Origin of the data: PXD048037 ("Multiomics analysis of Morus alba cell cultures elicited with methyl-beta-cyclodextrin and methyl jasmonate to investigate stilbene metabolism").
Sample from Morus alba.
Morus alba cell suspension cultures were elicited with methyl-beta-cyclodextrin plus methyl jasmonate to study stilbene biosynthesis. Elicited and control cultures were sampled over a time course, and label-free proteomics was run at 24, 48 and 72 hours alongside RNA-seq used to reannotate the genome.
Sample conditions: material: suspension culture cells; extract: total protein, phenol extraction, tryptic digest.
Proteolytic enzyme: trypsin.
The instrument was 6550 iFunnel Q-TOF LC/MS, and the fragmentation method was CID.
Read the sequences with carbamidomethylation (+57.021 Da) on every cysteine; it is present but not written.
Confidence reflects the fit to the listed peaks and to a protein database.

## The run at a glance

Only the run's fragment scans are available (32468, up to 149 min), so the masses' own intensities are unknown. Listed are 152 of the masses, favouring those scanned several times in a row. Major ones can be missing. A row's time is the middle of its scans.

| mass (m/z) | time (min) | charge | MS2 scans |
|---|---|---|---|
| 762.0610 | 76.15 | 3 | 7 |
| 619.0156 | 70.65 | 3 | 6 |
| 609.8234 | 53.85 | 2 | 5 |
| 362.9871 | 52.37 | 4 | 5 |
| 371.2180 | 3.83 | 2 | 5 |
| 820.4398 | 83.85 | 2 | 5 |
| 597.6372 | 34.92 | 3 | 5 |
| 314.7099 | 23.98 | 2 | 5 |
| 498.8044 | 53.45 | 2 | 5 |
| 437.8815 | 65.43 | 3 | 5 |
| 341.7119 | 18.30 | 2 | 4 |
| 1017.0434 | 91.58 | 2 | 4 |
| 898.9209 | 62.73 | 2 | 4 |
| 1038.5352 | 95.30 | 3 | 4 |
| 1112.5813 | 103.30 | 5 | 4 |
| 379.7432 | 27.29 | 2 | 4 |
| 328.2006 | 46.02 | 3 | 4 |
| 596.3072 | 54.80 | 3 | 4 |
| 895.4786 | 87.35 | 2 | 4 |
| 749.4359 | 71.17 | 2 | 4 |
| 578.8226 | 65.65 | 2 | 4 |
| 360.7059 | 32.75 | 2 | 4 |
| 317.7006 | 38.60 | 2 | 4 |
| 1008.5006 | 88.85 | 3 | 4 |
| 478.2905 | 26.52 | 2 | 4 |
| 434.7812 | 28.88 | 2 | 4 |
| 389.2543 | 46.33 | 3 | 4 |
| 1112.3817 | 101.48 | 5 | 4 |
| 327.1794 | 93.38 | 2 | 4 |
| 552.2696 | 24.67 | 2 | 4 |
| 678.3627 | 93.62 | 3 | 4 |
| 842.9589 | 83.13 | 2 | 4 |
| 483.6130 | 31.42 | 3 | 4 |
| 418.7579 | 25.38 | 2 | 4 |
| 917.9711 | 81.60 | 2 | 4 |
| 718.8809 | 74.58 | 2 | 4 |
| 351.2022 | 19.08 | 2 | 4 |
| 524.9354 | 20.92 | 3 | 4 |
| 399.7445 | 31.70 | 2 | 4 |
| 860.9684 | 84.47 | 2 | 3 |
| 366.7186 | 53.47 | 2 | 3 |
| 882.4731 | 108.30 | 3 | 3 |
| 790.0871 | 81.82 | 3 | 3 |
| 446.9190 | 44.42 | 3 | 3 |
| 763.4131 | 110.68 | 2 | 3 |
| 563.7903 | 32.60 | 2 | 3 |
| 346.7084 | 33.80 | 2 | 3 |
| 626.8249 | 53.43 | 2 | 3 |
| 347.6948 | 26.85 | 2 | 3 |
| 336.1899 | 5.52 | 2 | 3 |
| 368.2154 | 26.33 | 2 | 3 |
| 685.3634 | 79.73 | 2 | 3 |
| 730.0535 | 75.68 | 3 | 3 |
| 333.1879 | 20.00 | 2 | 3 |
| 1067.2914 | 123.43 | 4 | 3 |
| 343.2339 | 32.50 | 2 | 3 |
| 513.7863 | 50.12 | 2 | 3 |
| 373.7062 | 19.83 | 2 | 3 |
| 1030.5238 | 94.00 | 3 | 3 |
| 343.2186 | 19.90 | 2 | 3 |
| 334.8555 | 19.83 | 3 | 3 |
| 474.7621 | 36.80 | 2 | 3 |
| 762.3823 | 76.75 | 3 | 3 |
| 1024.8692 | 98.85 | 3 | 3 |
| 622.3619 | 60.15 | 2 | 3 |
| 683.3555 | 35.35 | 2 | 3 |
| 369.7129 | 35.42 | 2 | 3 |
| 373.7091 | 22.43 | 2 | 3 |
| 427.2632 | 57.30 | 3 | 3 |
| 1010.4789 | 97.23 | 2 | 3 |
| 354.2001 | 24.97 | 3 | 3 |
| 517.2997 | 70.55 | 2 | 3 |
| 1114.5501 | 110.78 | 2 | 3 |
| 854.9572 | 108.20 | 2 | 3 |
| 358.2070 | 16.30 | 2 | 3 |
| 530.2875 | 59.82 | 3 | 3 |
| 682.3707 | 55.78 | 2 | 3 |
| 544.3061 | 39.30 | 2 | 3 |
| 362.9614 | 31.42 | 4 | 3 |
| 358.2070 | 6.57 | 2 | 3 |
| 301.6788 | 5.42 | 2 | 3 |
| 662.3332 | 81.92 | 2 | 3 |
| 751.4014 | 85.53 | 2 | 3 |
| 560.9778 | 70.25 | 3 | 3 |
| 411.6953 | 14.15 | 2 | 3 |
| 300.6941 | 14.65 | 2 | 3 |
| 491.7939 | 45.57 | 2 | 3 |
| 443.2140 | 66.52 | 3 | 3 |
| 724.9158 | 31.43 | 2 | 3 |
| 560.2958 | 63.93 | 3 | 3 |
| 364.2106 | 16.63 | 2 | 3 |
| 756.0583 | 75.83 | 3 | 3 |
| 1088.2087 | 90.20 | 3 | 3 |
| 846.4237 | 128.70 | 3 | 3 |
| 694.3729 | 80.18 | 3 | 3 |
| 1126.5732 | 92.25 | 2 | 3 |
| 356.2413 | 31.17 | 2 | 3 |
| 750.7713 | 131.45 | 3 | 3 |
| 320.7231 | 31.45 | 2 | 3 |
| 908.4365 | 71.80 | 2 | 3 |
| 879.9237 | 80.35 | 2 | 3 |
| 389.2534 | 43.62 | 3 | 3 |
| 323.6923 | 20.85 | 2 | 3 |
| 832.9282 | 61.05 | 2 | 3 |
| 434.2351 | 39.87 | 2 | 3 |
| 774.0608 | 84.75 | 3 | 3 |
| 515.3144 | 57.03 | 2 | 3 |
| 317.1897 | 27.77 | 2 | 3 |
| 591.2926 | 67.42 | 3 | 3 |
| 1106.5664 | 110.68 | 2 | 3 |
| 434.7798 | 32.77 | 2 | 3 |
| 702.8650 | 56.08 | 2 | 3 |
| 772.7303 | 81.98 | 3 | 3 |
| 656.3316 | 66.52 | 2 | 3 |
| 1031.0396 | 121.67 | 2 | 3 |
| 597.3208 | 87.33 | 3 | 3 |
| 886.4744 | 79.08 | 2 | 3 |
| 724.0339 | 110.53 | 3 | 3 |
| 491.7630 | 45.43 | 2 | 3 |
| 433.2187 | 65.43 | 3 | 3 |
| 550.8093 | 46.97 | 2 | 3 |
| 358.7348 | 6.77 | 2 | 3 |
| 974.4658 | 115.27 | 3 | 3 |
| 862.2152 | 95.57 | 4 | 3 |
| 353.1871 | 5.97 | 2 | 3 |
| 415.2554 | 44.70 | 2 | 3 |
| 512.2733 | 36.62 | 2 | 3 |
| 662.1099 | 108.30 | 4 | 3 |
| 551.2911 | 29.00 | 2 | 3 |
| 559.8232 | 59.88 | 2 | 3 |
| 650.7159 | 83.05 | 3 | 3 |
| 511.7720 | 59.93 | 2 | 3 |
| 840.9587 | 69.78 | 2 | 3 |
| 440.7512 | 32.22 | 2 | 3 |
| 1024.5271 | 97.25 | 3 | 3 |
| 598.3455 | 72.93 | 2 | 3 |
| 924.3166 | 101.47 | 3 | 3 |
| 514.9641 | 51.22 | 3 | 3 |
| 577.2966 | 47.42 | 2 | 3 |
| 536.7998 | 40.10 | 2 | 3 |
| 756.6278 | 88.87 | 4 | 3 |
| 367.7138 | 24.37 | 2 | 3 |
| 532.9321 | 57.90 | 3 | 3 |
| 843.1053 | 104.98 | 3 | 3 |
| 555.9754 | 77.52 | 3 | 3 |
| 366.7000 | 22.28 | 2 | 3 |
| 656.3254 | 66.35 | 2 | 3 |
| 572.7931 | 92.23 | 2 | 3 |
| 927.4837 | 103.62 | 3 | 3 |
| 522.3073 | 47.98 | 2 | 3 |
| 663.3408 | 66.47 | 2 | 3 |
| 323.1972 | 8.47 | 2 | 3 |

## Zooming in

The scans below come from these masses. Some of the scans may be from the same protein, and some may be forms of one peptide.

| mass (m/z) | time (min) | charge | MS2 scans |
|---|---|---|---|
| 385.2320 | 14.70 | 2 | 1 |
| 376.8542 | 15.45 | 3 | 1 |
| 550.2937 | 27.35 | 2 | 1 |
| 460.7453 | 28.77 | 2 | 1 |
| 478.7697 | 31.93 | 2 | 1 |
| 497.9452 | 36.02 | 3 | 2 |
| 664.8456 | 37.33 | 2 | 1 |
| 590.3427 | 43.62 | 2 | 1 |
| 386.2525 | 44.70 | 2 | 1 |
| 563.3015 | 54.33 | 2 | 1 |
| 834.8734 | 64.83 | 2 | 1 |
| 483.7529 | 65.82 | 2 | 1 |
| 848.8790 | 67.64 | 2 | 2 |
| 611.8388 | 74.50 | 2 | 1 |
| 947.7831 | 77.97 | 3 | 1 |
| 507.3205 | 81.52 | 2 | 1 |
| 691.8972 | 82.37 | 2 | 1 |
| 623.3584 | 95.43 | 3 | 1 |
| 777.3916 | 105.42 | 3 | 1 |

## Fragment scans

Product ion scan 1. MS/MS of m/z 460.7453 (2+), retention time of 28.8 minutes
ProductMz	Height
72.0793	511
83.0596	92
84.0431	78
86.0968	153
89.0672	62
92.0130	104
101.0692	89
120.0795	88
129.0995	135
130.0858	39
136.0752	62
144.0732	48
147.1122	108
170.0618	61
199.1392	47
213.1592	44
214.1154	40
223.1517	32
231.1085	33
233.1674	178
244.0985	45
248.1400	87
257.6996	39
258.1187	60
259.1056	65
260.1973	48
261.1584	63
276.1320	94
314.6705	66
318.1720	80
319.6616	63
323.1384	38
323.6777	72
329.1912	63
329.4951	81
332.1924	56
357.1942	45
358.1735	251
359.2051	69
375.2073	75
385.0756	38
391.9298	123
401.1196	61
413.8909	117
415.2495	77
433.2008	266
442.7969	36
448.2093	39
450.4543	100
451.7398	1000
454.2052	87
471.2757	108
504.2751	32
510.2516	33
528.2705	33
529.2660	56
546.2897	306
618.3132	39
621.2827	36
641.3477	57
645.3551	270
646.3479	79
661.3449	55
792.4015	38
Sequence: QFVIDGNK, probability 0.99
Source protein: ERBB-3 BINDING PROTEIN 1 (L484_012024, W9R290, Morus notabilis)
Ion assignments: 147.11 (y1), 261.16 (y2), 318.17 (y3), 433.20 (y4), 546.29 (y5), 645.36 (y6), 276.13 (b2), 375.21 (b3), 130.09 (y1-NH3), 528.27 (y5-H2O), 529.27 (y5-NH3), 314.67 (y6-NH3(2+)), 258.12 (b2-H2O), 259.11 (b2-NH3), 357.19 (b3-H2O), 358.17 (b3-NH3), 101.07 (a1), 248.14 (a2), 451.74 (precursor-H2O(2+)), 213.16 (int VI), 72.08 (imm. V), 84.04 (imm. Q-NH3), 86.10 (imm. L/I), 120.08 (imm. F)

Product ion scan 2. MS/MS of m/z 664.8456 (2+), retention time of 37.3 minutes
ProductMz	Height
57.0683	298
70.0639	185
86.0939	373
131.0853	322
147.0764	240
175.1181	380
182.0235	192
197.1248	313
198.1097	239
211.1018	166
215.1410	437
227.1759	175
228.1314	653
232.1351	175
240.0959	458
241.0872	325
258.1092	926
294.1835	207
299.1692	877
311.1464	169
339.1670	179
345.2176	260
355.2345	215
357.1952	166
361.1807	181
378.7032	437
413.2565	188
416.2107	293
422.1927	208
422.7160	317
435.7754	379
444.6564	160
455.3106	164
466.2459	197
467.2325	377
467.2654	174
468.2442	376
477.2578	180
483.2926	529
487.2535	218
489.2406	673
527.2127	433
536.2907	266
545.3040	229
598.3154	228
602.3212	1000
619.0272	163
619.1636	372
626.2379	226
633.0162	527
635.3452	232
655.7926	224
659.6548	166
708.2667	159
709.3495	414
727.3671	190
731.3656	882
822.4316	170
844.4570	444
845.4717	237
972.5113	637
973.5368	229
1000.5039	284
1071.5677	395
Sequence: unidentified

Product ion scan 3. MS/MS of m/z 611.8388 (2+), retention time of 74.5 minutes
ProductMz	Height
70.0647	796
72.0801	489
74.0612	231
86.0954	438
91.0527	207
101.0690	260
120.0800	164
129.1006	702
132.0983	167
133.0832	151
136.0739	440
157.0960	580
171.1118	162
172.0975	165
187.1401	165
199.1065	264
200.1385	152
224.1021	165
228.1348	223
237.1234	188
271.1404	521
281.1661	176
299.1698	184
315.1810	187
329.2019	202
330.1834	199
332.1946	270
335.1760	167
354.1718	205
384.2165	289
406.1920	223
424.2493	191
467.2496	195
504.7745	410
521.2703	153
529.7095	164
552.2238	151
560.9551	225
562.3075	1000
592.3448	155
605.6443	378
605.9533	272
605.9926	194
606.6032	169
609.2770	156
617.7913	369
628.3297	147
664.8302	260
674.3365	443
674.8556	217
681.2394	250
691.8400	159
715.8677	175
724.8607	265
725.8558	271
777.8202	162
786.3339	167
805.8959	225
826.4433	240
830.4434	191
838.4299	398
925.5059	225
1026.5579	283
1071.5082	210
Sequence: VPTVSFLFAGGK, probability 0.90
Source protein: Aspartic proteinase nepenthesin-1 (L484_004280, W9QRT3, Morus notabilis)
Ion assignments: 332.19 (y4), 592.34 (y6), 826.44 (y8), 925.51 (y9), 1026.56 (y10), 562.31 (y11(2+)), 129.10 (y1-H2O), 504.77 (y10-H2O(2+)), 70.06 (imm. P), 72.08 (imm. V), 86.10 (imm. L/I), 120.08 (imm. F)

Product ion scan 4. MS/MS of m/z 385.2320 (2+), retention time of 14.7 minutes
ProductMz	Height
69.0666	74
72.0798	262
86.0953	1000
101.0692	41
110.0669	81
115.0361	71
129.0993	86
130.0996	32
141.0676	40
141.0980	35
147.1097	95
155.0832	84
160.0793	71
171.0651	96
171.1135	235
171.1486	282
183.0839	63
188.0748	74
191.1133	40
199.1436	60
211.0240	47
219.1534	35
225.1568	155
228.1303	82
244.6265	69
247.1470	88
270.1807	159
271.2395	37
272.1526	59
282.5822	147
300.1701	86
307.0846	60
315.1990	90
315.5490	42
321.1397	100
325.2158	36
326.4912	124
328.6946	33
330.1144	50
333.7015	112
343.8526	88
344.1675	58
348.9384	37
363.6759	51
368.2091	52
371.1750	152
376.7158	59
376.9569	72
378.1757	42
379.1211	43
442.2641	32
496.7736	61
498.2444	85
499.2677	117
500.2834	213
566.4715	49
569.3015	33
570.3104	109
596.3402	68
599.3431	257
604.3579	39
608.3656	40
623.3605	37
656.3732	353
Sequence: IGVGQPAK, probability 0.90
Source protein: Aspartic proteinase nepenthesin-1 (L484_004280, W9QRT3, Morus notabilis)
Ion assignments: 315.20 (y3), 500.28 (y5), 599.34 (y6), 656.37 (y7), 328.69 (y7(2+)), 171.11 (b2), 270.18 (b3), 623.36 (b7), 376.72 (precursor-NH3(2+)), 72.08 (imm. V), 86.10 (imm. L/I)

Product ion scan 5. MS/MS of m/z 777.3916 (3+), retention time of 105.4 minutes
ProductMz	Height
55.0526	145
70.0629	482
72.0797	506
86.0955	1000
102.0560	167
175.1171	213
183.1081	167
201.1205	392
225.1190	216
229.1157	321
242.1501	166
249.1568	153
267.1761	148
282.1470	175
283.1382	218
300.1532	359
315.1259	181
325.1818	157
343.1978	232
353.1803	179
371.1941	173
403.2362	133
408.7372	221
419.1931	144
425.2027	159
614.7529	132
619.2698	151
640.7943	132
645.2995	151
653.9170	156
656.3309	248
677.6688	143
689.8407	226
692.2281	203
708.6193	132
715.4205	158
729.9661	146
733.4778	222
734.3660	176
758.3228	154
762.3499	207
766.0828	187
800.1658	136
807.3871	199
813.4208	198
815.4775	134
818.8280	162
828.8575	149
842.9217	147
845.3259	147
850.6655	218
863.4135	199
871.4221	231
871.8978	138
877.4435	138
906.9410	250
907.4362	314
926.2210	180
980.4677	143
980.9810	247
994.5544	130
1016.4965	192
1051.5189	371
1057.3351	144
Sequence: not identified

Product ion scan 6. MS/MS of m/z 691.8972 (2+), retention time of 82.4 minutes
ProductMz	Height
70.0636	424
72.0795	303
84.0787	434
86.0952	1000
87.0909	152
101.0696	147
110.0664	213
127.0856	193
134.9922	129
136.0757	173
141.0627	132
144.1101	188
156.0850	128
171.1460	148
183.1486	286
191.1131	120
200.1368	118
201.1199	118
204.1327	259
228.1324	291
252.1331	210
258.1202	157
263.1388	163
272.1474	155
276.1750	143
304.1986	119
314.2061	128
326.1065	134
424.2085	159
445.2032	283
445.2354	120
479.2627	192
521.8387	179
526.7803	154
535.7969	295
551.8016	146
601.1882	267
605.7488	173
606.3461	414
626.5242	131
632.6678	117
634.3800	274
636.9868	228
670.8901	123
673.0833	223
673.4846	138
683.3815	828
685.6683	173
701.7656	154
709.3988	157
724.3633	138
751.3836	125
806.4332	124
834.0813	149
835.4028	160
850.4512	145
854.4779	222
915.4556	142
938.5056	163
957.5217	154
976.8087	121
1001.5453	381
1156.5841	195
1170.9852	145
Sequence: K[Carbamyl]PLFFYVNLAK, probability 0.80; alternatively [Carbamyl]-KPLFFYVNLAK, probability 0.10
Source protein: DNA/RNA-binding protein Alba-like domain-containing protein (L484_022390, W9QSY7, Morus notabilis)
Ion assignments (best match): 854.48 (y7), 1001.55 (y8), 606.35 (y10(2+)), 938.51 (b7), 526.78 (b8(2+)), 201.12 (y2-NH3), 314.21 (y3-NH3), 252.13 (b2-NH3), 683.38 (precursor-NH3(2+)), 70.06 (imm. P), 72.08 (imm. V), 86.10 (imm. L/I), 136.08 (imm. Y)

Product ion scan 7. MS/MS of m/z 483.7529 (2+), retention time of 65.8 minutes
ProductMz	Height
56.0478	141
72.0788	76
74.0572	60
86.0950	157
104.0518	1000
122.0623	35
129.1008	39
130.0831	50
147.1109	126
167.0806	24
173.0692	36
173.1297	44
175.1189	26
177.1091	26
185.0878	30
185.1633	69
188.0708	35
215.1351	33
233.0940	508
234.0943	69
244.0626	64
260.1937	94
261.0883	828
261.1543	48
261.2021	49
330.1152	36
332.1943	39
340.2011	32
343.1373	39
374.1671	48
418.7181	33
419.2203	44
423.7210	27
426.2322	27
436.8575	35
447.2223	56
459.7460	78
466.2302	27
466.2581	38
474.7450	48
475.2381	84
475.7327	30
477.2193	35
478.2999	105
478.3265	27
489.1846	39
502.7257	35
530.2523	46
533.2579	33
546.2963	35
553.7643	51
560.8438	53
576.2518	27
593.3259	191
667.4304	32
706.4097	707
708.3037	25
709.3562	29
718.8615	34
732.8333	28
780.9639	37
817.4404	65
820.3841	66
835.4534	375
Sequence: MELDAFLK, probability 0.99
Source protein: ATP synthase subunit alpha (atp1, A0A411GRW3, Morus notabilis)
Ion assignments: 147.11 (y1), 260.19 (y2), 478.30 (y4), 593.33 (y5), 706.41 (y6), 835.45 (y7), 261.09 (b2), 374.17 (b3), 820.38 (b7), 129.10 (y1-H2O), 130.08 (y1-NH3), 817.44 (y7-H2O), 233.09 (a2), 474.75 (precursor-H2O(2+)), 475.24 (precursor-NH3(2+)), 332.19 (int AFL), 447.22 (int LDAF), 86.10 (imm. L/I), 104.05 (imm. M)

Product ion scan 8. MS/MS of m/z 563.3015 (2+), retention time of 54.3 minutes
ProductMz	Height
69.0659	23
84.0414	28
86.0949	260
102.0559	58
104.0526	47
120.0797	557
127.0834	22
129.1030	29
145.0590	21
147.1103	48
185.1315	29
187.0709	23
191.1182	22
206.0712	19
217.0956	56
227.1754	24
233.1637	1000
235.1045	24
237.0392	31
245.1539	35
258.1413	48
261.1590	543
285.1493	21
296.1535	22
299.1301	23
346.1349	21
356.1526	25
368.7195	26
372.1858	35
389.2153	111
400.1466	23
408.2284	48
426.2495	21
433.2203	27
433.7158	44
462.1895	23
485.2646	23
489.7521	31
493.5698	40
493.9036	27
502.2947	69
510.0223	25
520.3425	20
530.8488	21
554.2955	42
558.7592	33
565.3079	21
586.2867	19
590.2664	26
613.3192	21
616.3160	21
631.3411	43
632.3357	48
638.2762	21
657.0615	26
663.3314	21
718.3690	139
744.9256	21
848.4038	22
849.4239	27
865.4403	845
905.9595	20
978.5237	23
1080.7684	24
Sequence: FIFSEINQK, probability 0.99
Source protein: ERBB-3 BINDING PROTEIN 1 (L484_012024, W9R290, Morus notabilis)
Ion assignments: 147.11 (y1), 389.22 (y3), 502.29 (y4), 631.34 (y5), 718.37 (y6), 865.44 (y7), 433.22 (y7(2+)), 978.52 (y8), 261.16 (b2), 408.23 (b3), 129.10 (y1-H2O), 258.14 (y2-NH3), 372.19 (y3-NH3), 485.26 (y4-NH3), 613.32 (y5-H2O), 848.40 (y7-NH3), 233.16 (a2), 554.30 (precursor-H2O(2+)), 86.09 (imm. L/I), 102.06 (imm. E), 120.08 (imm. F)

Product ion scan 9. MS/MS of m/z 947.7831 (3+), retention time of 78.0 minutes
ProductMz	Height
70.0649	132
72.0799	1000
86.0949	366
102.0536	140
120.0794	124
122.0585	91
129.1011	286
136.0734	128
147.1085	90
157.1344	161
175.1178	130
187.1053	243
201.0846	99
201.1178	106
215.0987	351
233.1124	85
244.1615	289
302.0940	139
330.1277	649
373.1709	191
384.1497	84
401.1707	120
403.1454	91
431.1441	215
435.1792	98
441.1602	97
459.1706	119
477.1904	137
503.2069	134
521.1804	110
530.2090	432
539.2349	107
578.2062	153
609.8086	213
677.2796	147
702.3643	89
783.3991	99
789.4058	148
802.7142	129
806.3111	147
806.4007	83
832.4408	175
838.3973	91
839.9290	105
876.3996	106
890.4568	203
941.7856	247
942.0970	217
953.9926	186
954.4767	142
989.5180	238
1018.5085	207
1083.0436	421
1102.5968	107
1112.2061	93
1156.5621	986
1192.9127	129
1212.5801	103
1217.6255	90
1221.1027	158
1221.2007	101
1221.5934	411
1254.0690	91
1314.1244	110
Sequence: VDDAEFEENEVYAIDIVTSTGDGKPK, probability 0.99
Source protein: a variant or close relative of ERBB-3 BINDING PROTEIN 1 (L484_012024, W9R290, Morus notabilis)
Ion assignments: 244.16 (y2), 702.36 (y7), 789.41 (y8), 890.46 (y9), 989.52 (y10), 1102.60 (y11), 1217.63 (y12), 832.44 (y16(2+)), 953.99 (y18(2+)), 1018.51 (y19(2+)), 1083.04 (y20(2+)), 1156.56 (y21(2+)), 1221.10 (y22(2+)), 1314.12 (y24(2+)), 215.10 (b2), 330.13 (b3), 401.17 (b4), 530.21 (b5), 677.28 (b6), 806.31 (b7), 129.10 (y1-H2O), 1212.58 (y22-NH3(2+)), 187.11 (a2), 373.17 (a4), 941.79 (precursor-H2O(3+)), 942.10 (precursor-NH3(3+)), 201.08 (int AE), 302.09 (int DDA), 70.06 (imm. P), 72.08 (imm. V), 86.09 (imm. L/I), 102.05 (imm. E), 120.08 (imm. F), 136.07 (imm. Y)

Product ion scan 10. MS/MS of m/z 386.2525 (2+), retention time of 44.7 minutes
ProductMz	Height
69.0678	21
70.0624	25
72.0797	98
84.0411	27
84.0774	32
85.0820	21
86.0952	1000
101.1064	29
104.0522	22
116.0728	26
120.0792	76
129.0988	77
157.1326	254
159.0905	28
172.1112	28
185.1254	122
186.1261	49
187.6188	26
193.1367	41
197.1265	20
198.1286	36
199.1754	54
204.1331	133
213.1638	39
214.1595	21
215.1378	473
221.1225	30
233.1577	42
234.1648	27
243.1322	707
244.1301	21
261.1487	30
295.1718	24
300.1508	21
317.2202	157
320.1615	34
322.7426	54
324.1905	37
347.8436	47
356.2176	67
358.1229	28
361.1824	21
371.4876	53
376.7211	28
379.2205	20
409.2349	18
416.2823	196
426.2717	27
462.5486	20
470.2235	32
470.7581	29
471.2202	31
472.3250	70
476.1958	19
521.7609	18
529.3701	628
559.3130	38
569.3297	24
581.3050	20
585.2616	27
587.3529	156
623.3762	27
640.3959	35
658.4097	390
Sequence: IEIVLGK, probability 0.98
Source protein: DNA/RNA-binding protein Alba-like domain-containing protein (L484_022390, W9QSY7, Morus notabilis)
Ion assignments: 204.13 (y2), 317.22 (y3), 416.28 (y4), 529.37 (y5), 658.41 (y6), 243.13 (b2), 356.22 (b3), 640.40 (y6-H2O), 215.14 (a2), 72.08 (imm. V), 86.10 (imm. L/I), 101.11 (imm. K)

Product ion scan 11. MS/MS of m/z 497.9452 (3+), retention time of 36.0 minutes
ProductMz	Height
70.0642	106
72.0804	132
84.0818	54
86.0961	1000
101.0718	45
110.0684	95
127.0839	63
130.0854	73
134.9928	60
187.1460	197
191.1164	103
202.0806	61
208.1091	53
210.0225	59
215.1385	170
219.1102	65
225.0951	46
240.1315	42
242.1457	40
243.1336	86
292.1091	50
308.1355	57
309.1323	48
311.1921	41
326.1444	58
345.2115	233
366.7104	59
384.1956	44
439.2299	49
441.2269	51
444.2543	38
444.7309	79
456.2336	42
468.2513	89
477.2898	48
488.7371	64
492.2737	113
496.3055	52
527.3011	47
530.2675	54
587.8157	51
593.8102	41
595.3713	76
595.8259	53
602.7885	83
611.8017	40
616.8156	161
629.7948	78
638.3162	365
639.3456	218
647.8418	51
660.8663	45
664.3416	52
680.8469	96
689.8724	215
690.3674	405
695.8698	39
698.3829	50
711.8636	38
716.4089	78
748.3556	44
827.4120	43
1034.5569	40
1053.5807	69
Sequence: ITSHPLQELQPTK, probability 0.90
Source protein: ERBB-3 BINDING PROTEIN 1 (L484_012024, W9R290, Morus notabilis)
Ion assignments: 345.21 (y3), 1053.58 (y9), 527.30 (y9(2+)), 595.83 (y10(2+)), 639.35 (y11(2+)), 689.87 (y12(2+)), 215.14 (b2), 439.23 (b4), 130.09 (y1-NH3), 698.38 (y6-NH3), 444.73 (b8-H2O(2+)), 664.34 (b12-H2O(2+)), 187.15 (a2), 492.27 (precursor-NH3(3+)), 243.13 (int EL), 308.14 (int TSH-H2O), 326.14 (int TSH), 70.06 (imm. P), 84.08 (imm. K-NH3), 86.10 (imm. L/I), 101.07 (imm. Q), 110.07 (imm. H)

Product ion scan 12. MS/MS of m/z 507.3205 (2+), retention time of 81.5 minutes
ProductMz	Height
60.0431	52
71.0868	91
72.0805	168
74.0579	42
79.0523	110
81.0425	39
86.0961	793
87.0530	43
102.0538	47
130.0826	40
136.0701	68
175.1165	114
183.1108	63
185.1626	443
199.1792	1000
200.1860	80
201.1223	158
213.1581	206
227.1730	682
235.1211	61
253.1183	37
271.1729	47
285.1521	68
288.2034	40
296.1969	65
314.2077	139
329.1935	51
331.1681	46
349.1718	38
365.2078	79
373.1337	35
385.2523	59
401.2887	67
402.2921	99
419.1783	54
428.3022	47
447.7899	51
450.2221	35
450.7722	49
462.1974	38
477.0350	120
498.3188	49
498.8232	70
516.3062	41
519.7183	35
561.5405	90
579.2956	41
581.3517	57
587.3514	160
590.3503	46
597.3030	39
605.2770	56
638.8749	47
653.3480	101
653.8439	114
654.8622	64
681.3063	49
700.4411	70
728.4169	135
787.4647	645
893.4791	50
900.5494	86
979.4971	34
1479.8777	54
Sequence: IISIADLIR, probability 0.99
Source protein: GTP cyclohydrolase II (L484_004130, W9S7K9, Morus notabilis)
Ion assignments: 175.12 (y1), 288.20 (y2), 401.29 (y3), 516.31 (y4), 587.35 (y5), 700.44 (y6), 787.46 (y7), 900.55 (y8), 450.77 (y8(2+)), 227.17 (b2), 314.21 (b3), 498.32 (b5), 271.17 (y2-NH3), 296.20 (b3-H2O), 199.18 (a2), 183.11 (int IS-H2O), 201.12 (int IS), 60.04 (imm. S), 86.10 (imm. L/I)

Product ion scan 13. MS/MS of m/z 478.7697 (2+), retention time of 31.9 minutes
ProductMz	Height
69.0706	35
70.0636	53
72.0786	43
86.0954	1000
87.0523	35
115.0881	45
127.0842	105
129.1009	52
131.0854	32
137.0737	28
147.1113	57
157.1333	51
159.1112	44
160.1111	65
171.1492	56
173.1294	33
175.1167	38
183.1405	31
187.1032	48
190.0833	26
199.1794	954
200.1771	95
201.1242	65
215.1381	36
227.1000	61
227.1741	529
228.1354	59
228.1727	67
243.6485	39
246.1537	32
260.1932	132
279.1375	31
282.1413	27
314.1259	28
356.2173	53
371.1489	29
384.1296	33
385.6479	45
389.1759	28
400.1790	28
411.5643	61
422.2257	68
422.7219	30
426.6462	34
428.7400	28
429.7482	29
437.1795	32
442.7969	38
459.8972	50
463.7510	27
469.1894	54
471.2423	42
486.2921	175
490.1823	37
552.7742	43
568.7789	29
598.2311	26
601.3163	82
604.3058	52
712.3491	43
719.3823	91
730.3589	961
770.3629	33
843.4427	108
Sequence: IIEDPEIK, probability 0.99
Source protein: ERBB-3 BINDING PROTEIN 1 (L484_012024, W9R290, Morus notabilis)
Ion assignments: 147.11 (y1), 260.19 (y2), 486.29 (y4), 243.65 (y4(2+)), 601.32 (y5), 730.36 (y6), 843.44 (y7), 422.23 (y7(2+)), 227.17 (b2), 356.22 (b3), 471.24 (b4), 129.10 (y1-H2O), 712.35 (y6-H2O), 199.18 (a2), 227.10 (int PE), 70.06 (imm. P), 86.10 (imm. L/I)

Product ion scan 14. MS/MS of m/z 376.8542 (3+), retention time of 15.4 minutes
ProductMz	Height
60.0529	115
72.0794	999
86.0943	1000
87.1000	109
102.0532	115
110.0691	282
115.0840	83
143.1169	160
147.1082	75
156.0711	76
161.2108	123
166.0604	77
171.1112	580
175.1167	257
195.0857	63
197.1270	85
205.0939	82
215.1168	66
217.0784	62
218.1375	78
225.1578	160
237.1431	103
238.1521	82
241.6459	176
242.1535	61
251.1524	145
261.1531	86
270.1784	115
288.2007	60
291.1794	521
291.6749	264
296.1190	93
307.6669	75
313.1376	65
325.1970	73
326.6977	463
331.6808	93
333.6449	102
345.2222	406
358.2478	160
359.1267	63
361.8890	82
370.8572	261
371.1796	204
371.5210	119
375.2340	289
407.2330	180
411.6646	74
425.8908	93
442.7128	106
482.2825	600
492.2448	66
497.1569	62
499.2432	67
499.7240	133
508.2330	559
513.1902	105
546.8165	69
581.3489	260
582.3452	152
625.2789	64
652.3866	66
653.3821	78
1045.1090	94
Sequence: LMHDQESLR, probability 0.99
Source protein: V-type proton ATPase subunit C (L484_008700, W9RB82, Morus notabilis)
Ion assignments: 175.12 (y1), 288.20 (y2), 375.23 (y3), 442.71 (y7(2+)), 508.23 (y8(2+)), 625.28 (b5), 313.14 (b5(2+)), 307.67 (y5-H2O(2+)), 499.72 (y8-NH3(2+)), 370.86 (precursor-H2O(3+)), 371.18 (precursor-NH3(3+)), 86.09 (imm. L/I), 102.05 (imm. E), 110.07 (imm. H)

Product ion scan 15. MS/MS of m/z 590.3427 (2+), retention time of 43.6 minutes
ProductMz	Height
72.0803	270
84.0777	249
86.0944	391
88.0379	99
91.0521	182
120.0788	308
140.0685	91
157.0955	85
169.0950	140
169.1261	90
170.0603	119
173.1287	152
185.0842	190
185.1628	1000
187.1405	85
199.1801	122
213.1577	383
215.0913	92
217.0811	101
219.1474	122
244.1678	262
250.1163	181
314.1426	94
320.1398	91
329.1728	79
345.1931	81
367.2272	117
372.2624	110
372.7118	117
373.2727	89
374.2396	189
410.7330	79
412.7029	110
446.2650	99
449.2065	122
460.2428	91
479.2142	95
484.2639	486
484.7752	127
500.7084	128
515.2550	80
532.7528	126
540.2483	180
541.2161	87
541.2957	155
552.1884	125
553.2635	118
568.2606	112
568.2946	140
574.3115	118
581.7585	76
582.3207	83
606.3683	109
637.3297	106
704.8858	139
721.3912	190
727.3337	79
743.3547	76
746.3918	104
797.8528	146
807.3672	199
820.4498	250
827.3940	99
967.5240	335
Sequence: VIFVDYAKPK, probability 0.99
Source protein: Cold-inducible RNA-binding protein (L484_019178, W9RGT6, Morus notabilis)
Ion assignments: 244.17 (y2), 372.26 (y3), 606.37 (y5), 721.39 (y6), 820.45 (y7), 410.73 (y7(2+)), 967.52 (y8), 484.26 (y8(2+)), 213.16 (b2), 460.24 (b8-NH3(2+)), 185.16 (a2), 449.21 (int VDYA), 72.08 (imm. V), 86.09 (imm. L/I), 120.08 (imm. F)

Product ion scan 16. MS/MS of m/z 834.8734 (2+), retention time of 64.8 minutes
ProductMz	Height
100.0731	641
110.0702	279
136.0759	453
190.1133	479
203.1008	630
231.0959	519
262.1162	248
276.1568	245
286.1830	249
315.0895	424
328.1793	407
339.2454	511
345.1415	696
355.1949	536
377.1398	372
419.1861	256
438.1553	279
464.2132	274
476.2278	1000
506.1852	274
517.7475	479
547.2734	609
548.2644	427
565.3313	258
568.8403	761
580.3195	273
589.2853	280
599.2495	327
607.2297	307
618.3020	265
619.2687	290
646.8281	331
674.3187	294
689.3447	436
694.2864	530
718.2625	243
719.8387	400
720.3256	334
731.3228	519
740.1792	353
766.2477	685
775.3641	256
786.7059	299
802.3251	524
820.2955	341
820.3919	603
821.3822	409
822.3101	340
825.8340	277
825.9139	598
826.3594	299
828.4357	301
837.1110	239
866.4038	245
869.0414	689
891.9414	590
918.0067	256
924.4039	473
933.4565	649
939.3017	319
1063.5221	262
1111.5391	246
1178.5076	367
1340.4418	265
Sequence: TENFDEIMAAAAEEK, probability 0.99
Source protein: a variant or close relative of DNA/RNA-binding protein Alba-like domain-containing protein (L484_022390, W9QSY7, Morus notabilis)
Ion assignments: 276.16 (y2), 476.23 (y4), 547.27 (y5), 618.30 (y6), 689.34 (y7), 820.39 (y8), 933.46 (y9), 589.29 (y11(2+)), 719.84 (y13(2+)), 231.10 (b2), 345.14 (b3), 607.23 (b5), 718.26 (b6-H2O), 203.10 (a2), 826.36 (precursor-NH3(2+)), 506.19 (int ENFD)

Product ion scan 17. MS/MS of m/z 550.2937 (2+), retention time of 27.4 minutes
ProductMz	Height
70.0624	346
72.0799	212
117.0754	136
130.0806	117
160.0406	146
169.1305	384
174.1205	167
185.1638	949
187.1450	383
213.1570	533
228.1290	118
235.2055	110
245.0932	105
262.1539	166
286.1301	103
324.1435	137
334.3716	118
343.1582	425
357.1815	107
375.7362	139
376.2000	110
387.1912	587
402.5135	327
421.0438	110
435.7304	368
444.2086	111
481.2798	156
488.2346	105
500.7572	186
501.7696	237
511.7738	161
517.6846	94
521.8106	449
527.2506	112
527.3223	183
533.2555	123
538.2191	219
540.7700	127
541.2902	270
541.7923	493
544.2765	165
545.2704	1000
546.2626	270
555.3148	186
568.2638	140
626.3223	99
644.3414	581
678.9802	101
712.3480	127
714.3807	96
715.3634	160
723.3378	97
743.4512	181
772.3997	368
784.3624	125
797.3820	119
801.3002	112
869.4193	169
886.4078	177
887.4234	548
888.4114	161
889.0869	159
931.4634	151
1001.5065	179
Sequence: VLDGAVGTPDR, probability 0.99
Source protein: Poly(RC)-binding protein 3 (L484_005636, W9SIR6, Morus notabilis)
Ion assignments: 387.19 (y3), 545.27 (y5), 644.34 (y6), 715.36 (y7), 772.40 (y8), 887.42 (y9), 444.21 (y9(2+)), 500.76 (y10(2+)), 213.16 (b2), 555.31 (b6), 527.25 (y5-H2O), 626.32 (y6-H2O), 869.42 (y9-H2O), 185.16 (a2), 527.32 (a6), 541.29 (precursor-H2O(2+)), 70.06 (imm. P), 72.08 (imm. V)

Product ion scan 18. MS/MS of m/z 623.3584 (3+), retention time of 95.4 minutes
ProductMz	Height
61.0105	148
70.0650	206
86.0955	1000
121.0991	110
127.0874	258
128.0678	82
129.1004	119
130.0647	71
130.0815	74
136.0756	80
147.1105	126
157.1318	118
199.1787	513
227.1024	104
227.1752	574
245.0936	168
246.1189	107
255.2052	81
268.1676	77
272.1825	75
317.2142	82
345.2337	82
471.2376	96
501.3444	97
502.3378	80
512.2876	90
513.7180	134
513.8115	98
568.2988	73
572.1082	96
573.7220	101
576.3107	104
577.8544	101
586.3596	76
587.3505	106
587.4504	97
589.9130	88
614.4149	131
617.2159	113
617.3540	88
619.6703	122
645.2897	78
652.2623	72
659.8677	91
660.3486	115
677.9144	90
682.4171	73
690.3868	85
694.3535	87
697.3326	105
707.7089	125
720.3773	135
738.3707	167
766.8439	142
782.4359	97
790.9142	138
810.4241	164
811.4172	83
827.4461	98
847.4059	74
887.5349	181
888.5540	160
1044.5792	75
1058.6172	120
Compared with scan 13, this peptide measures about 911.53 Da heavier. Shared peaks include that scan's b2, b4 and y1.
Sequence: IIEDPEIK[Carbamyl]SWLALGIK, probability 0.90
Source protein: ERBB-3 BINDING PROTEIN 1 (L484_012024, W9R290, Morus notabilis)
Ion assignments: 147.11 (y1), 317.21 (y3), 501.34 (y5), 614.41 (y6), 887.53 (y8), 1058.62 (y9), 586.36 (y10(2+)), 227.18 (b2), 471.24 (b4), 568.30 (b5), 697.33 (b6), 810.42 (b7), 129.10 (y1-H2O), 577.85 (y10-NH3(2+)), 690.39 (y12-H2O(2+)), 199.18 (a2), 617.35 (precursor-H2O(3+)), 227.10 (int PE), 70.07 (imm. P), 86.10 (imm. L/I)

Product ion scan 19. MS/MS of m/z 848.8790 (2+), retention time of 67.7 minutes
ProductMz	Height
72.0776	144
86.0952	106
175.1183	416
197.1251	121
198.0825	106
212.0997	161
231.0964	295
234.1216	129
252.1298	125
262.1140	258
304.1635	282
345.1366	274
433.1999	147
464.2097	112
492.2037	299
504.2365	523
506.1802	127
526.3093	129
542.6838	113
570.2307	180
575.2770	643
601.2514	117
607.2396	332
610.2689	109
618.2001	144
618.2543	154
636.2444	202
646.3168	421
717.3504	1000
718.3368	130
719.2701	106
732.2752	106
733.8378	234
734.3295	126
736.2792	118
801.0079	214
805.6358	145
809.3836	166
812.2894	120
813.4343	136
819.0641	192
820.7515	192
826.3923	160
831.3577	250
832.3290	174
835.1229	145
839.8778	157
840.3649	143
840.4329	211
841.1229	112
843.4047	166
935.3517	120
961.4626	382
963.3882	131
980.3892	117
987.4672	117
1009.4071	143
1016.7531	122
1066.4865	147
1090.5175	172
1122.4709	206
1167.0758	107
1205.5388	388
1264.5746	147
Sequence: TENFDELMAAAAEER, probability 0.99
Source protein: DNA/RNA-binding protein Alba-like domain-containing protein (L484_022390, W9QSY7, Morus notabilis)
Ion assignments: 175.12 (y1), 304.16 (y2), 433.20 (y3), 504.24 (y4), 575.28 (y5), 646.32 (y6), 717.35 (y7), 961.46 (y9), 1090.52 (y10), 1205.54 (y11), 733.84 (y13(2+)), 231.10 (b2), 345.14 (b3), 492.20 (b4), 607.24 (b5), 736.28 (b6), 980.39 (b8), 1122.47 (b10), 1264.57 (b12), 831.36 (b7-H2O), 832.33 (b7-NH3), 963.39 (b8-NH3), 464.21 (a4), 839.88 (precursor-H2O(2+)), 840.36 (precursor-NH3(2+)), 86.10 (imm. L/I)

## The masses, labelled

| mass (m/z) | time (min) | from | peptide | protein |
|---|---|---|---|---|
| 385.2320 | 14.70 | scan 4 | IGVGQPAK | Aspartic proteinase nepenthesin-1 (W9QRT3) |
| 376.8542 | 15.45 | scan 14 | LMHDQESLR | V-type proton ATPase subunit C (W9RB82) |
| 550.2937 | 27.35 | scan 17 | VLDGAVGTPDR | Poly(RC)-binding protein 3 (W9SIR6) |
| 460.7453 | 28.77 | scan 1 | QFVIDGNK | ERBB-3 BINDING PROTEIN 1 (W9R290) |
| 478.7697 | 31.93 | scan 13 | IIEDPEIK | ERBB-3 BINDING PROTEIN 1 (W9R290) |
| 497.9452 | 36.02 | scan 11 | ITSHPLQELQPTK | ERBB-3 BINDING PROTEIN 1 (W9R290) |
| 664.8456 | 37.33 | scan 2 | unknown | - |
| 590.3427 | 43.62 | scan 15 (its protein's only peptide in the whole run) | VIFVDYAKPK | Cold-inducible RNA-binding protein (W9RGT6) (rests on one peptide) |
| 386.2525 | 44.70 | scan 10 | IEIVLGK | DNA/RNA-binding protein Alba-like domain-containing protein (W9QSY7) |
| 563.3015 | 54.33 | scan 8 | FIFSEINQK | ERBB-3 BINDING PROTEIN 1 (W9R290) |
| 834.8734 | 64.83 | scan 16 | TENFDEIMAAAAEEK | a variant or close relative of DNA/RNA-binding protein Alba-like domain-containing protein (W9QSY7) |
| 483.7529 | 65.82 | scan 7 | MELDAFLK | atp1 |
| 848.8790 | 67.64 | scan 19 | TENFDELMAAAAEER | DNA/RNA-binding protein Alba-like domain-containing protein (W9QSY7) |
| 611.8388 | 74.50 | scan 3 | VPTVSFLFAGGK | Aspartic proteinase nepenthesin-1 (W9QRT3) |
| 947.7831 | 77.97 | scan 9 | VDDAEFEENEVYAIDIVTSTGDGKPK | a variant or close relative of ERBB-3 BINDING PROTEIN 1 (W9R290) |
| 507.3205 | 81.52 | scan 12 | IISIADLIR | GTP cyclohydrolase II (W9S7K9) |
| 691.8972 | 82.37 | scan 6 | K[Carbamyl]PLFFYVNLAK (site uncertain) | DNA/RNA-binding protein Alba-like domain-containing protein (W9QSY7) |
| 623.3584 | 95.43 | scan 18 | IIEDPEIK[Carbamyl]SWLALGIK | ERBB-3 BINDING PROTEIN 1 (W9R290) |
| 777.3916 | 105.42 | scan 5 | unknown | - |

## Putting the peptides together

- Scans 1, 8, 9, 11, 13 and 18: 6 peptides of ERBB-3 BINDING PROTEIN 1 (L484_012024, W9R290, Morus notabilis) or of its close relatives.
- Scans 3 and 4: 2 peptides of Aspartic proteinase nepenthesin-1 (L484_004280, W9QRT3, Morus notabilis). These scans cover residues 165-172 and 424-435 of its 494 residues.
- Scans 6, 10, 16 and 19: 4 peptides of DNA/RNA-binding protein Alba-like domain-containing protein (L484_022390, W9QSY7, Morus notabilis) or of its close relatives.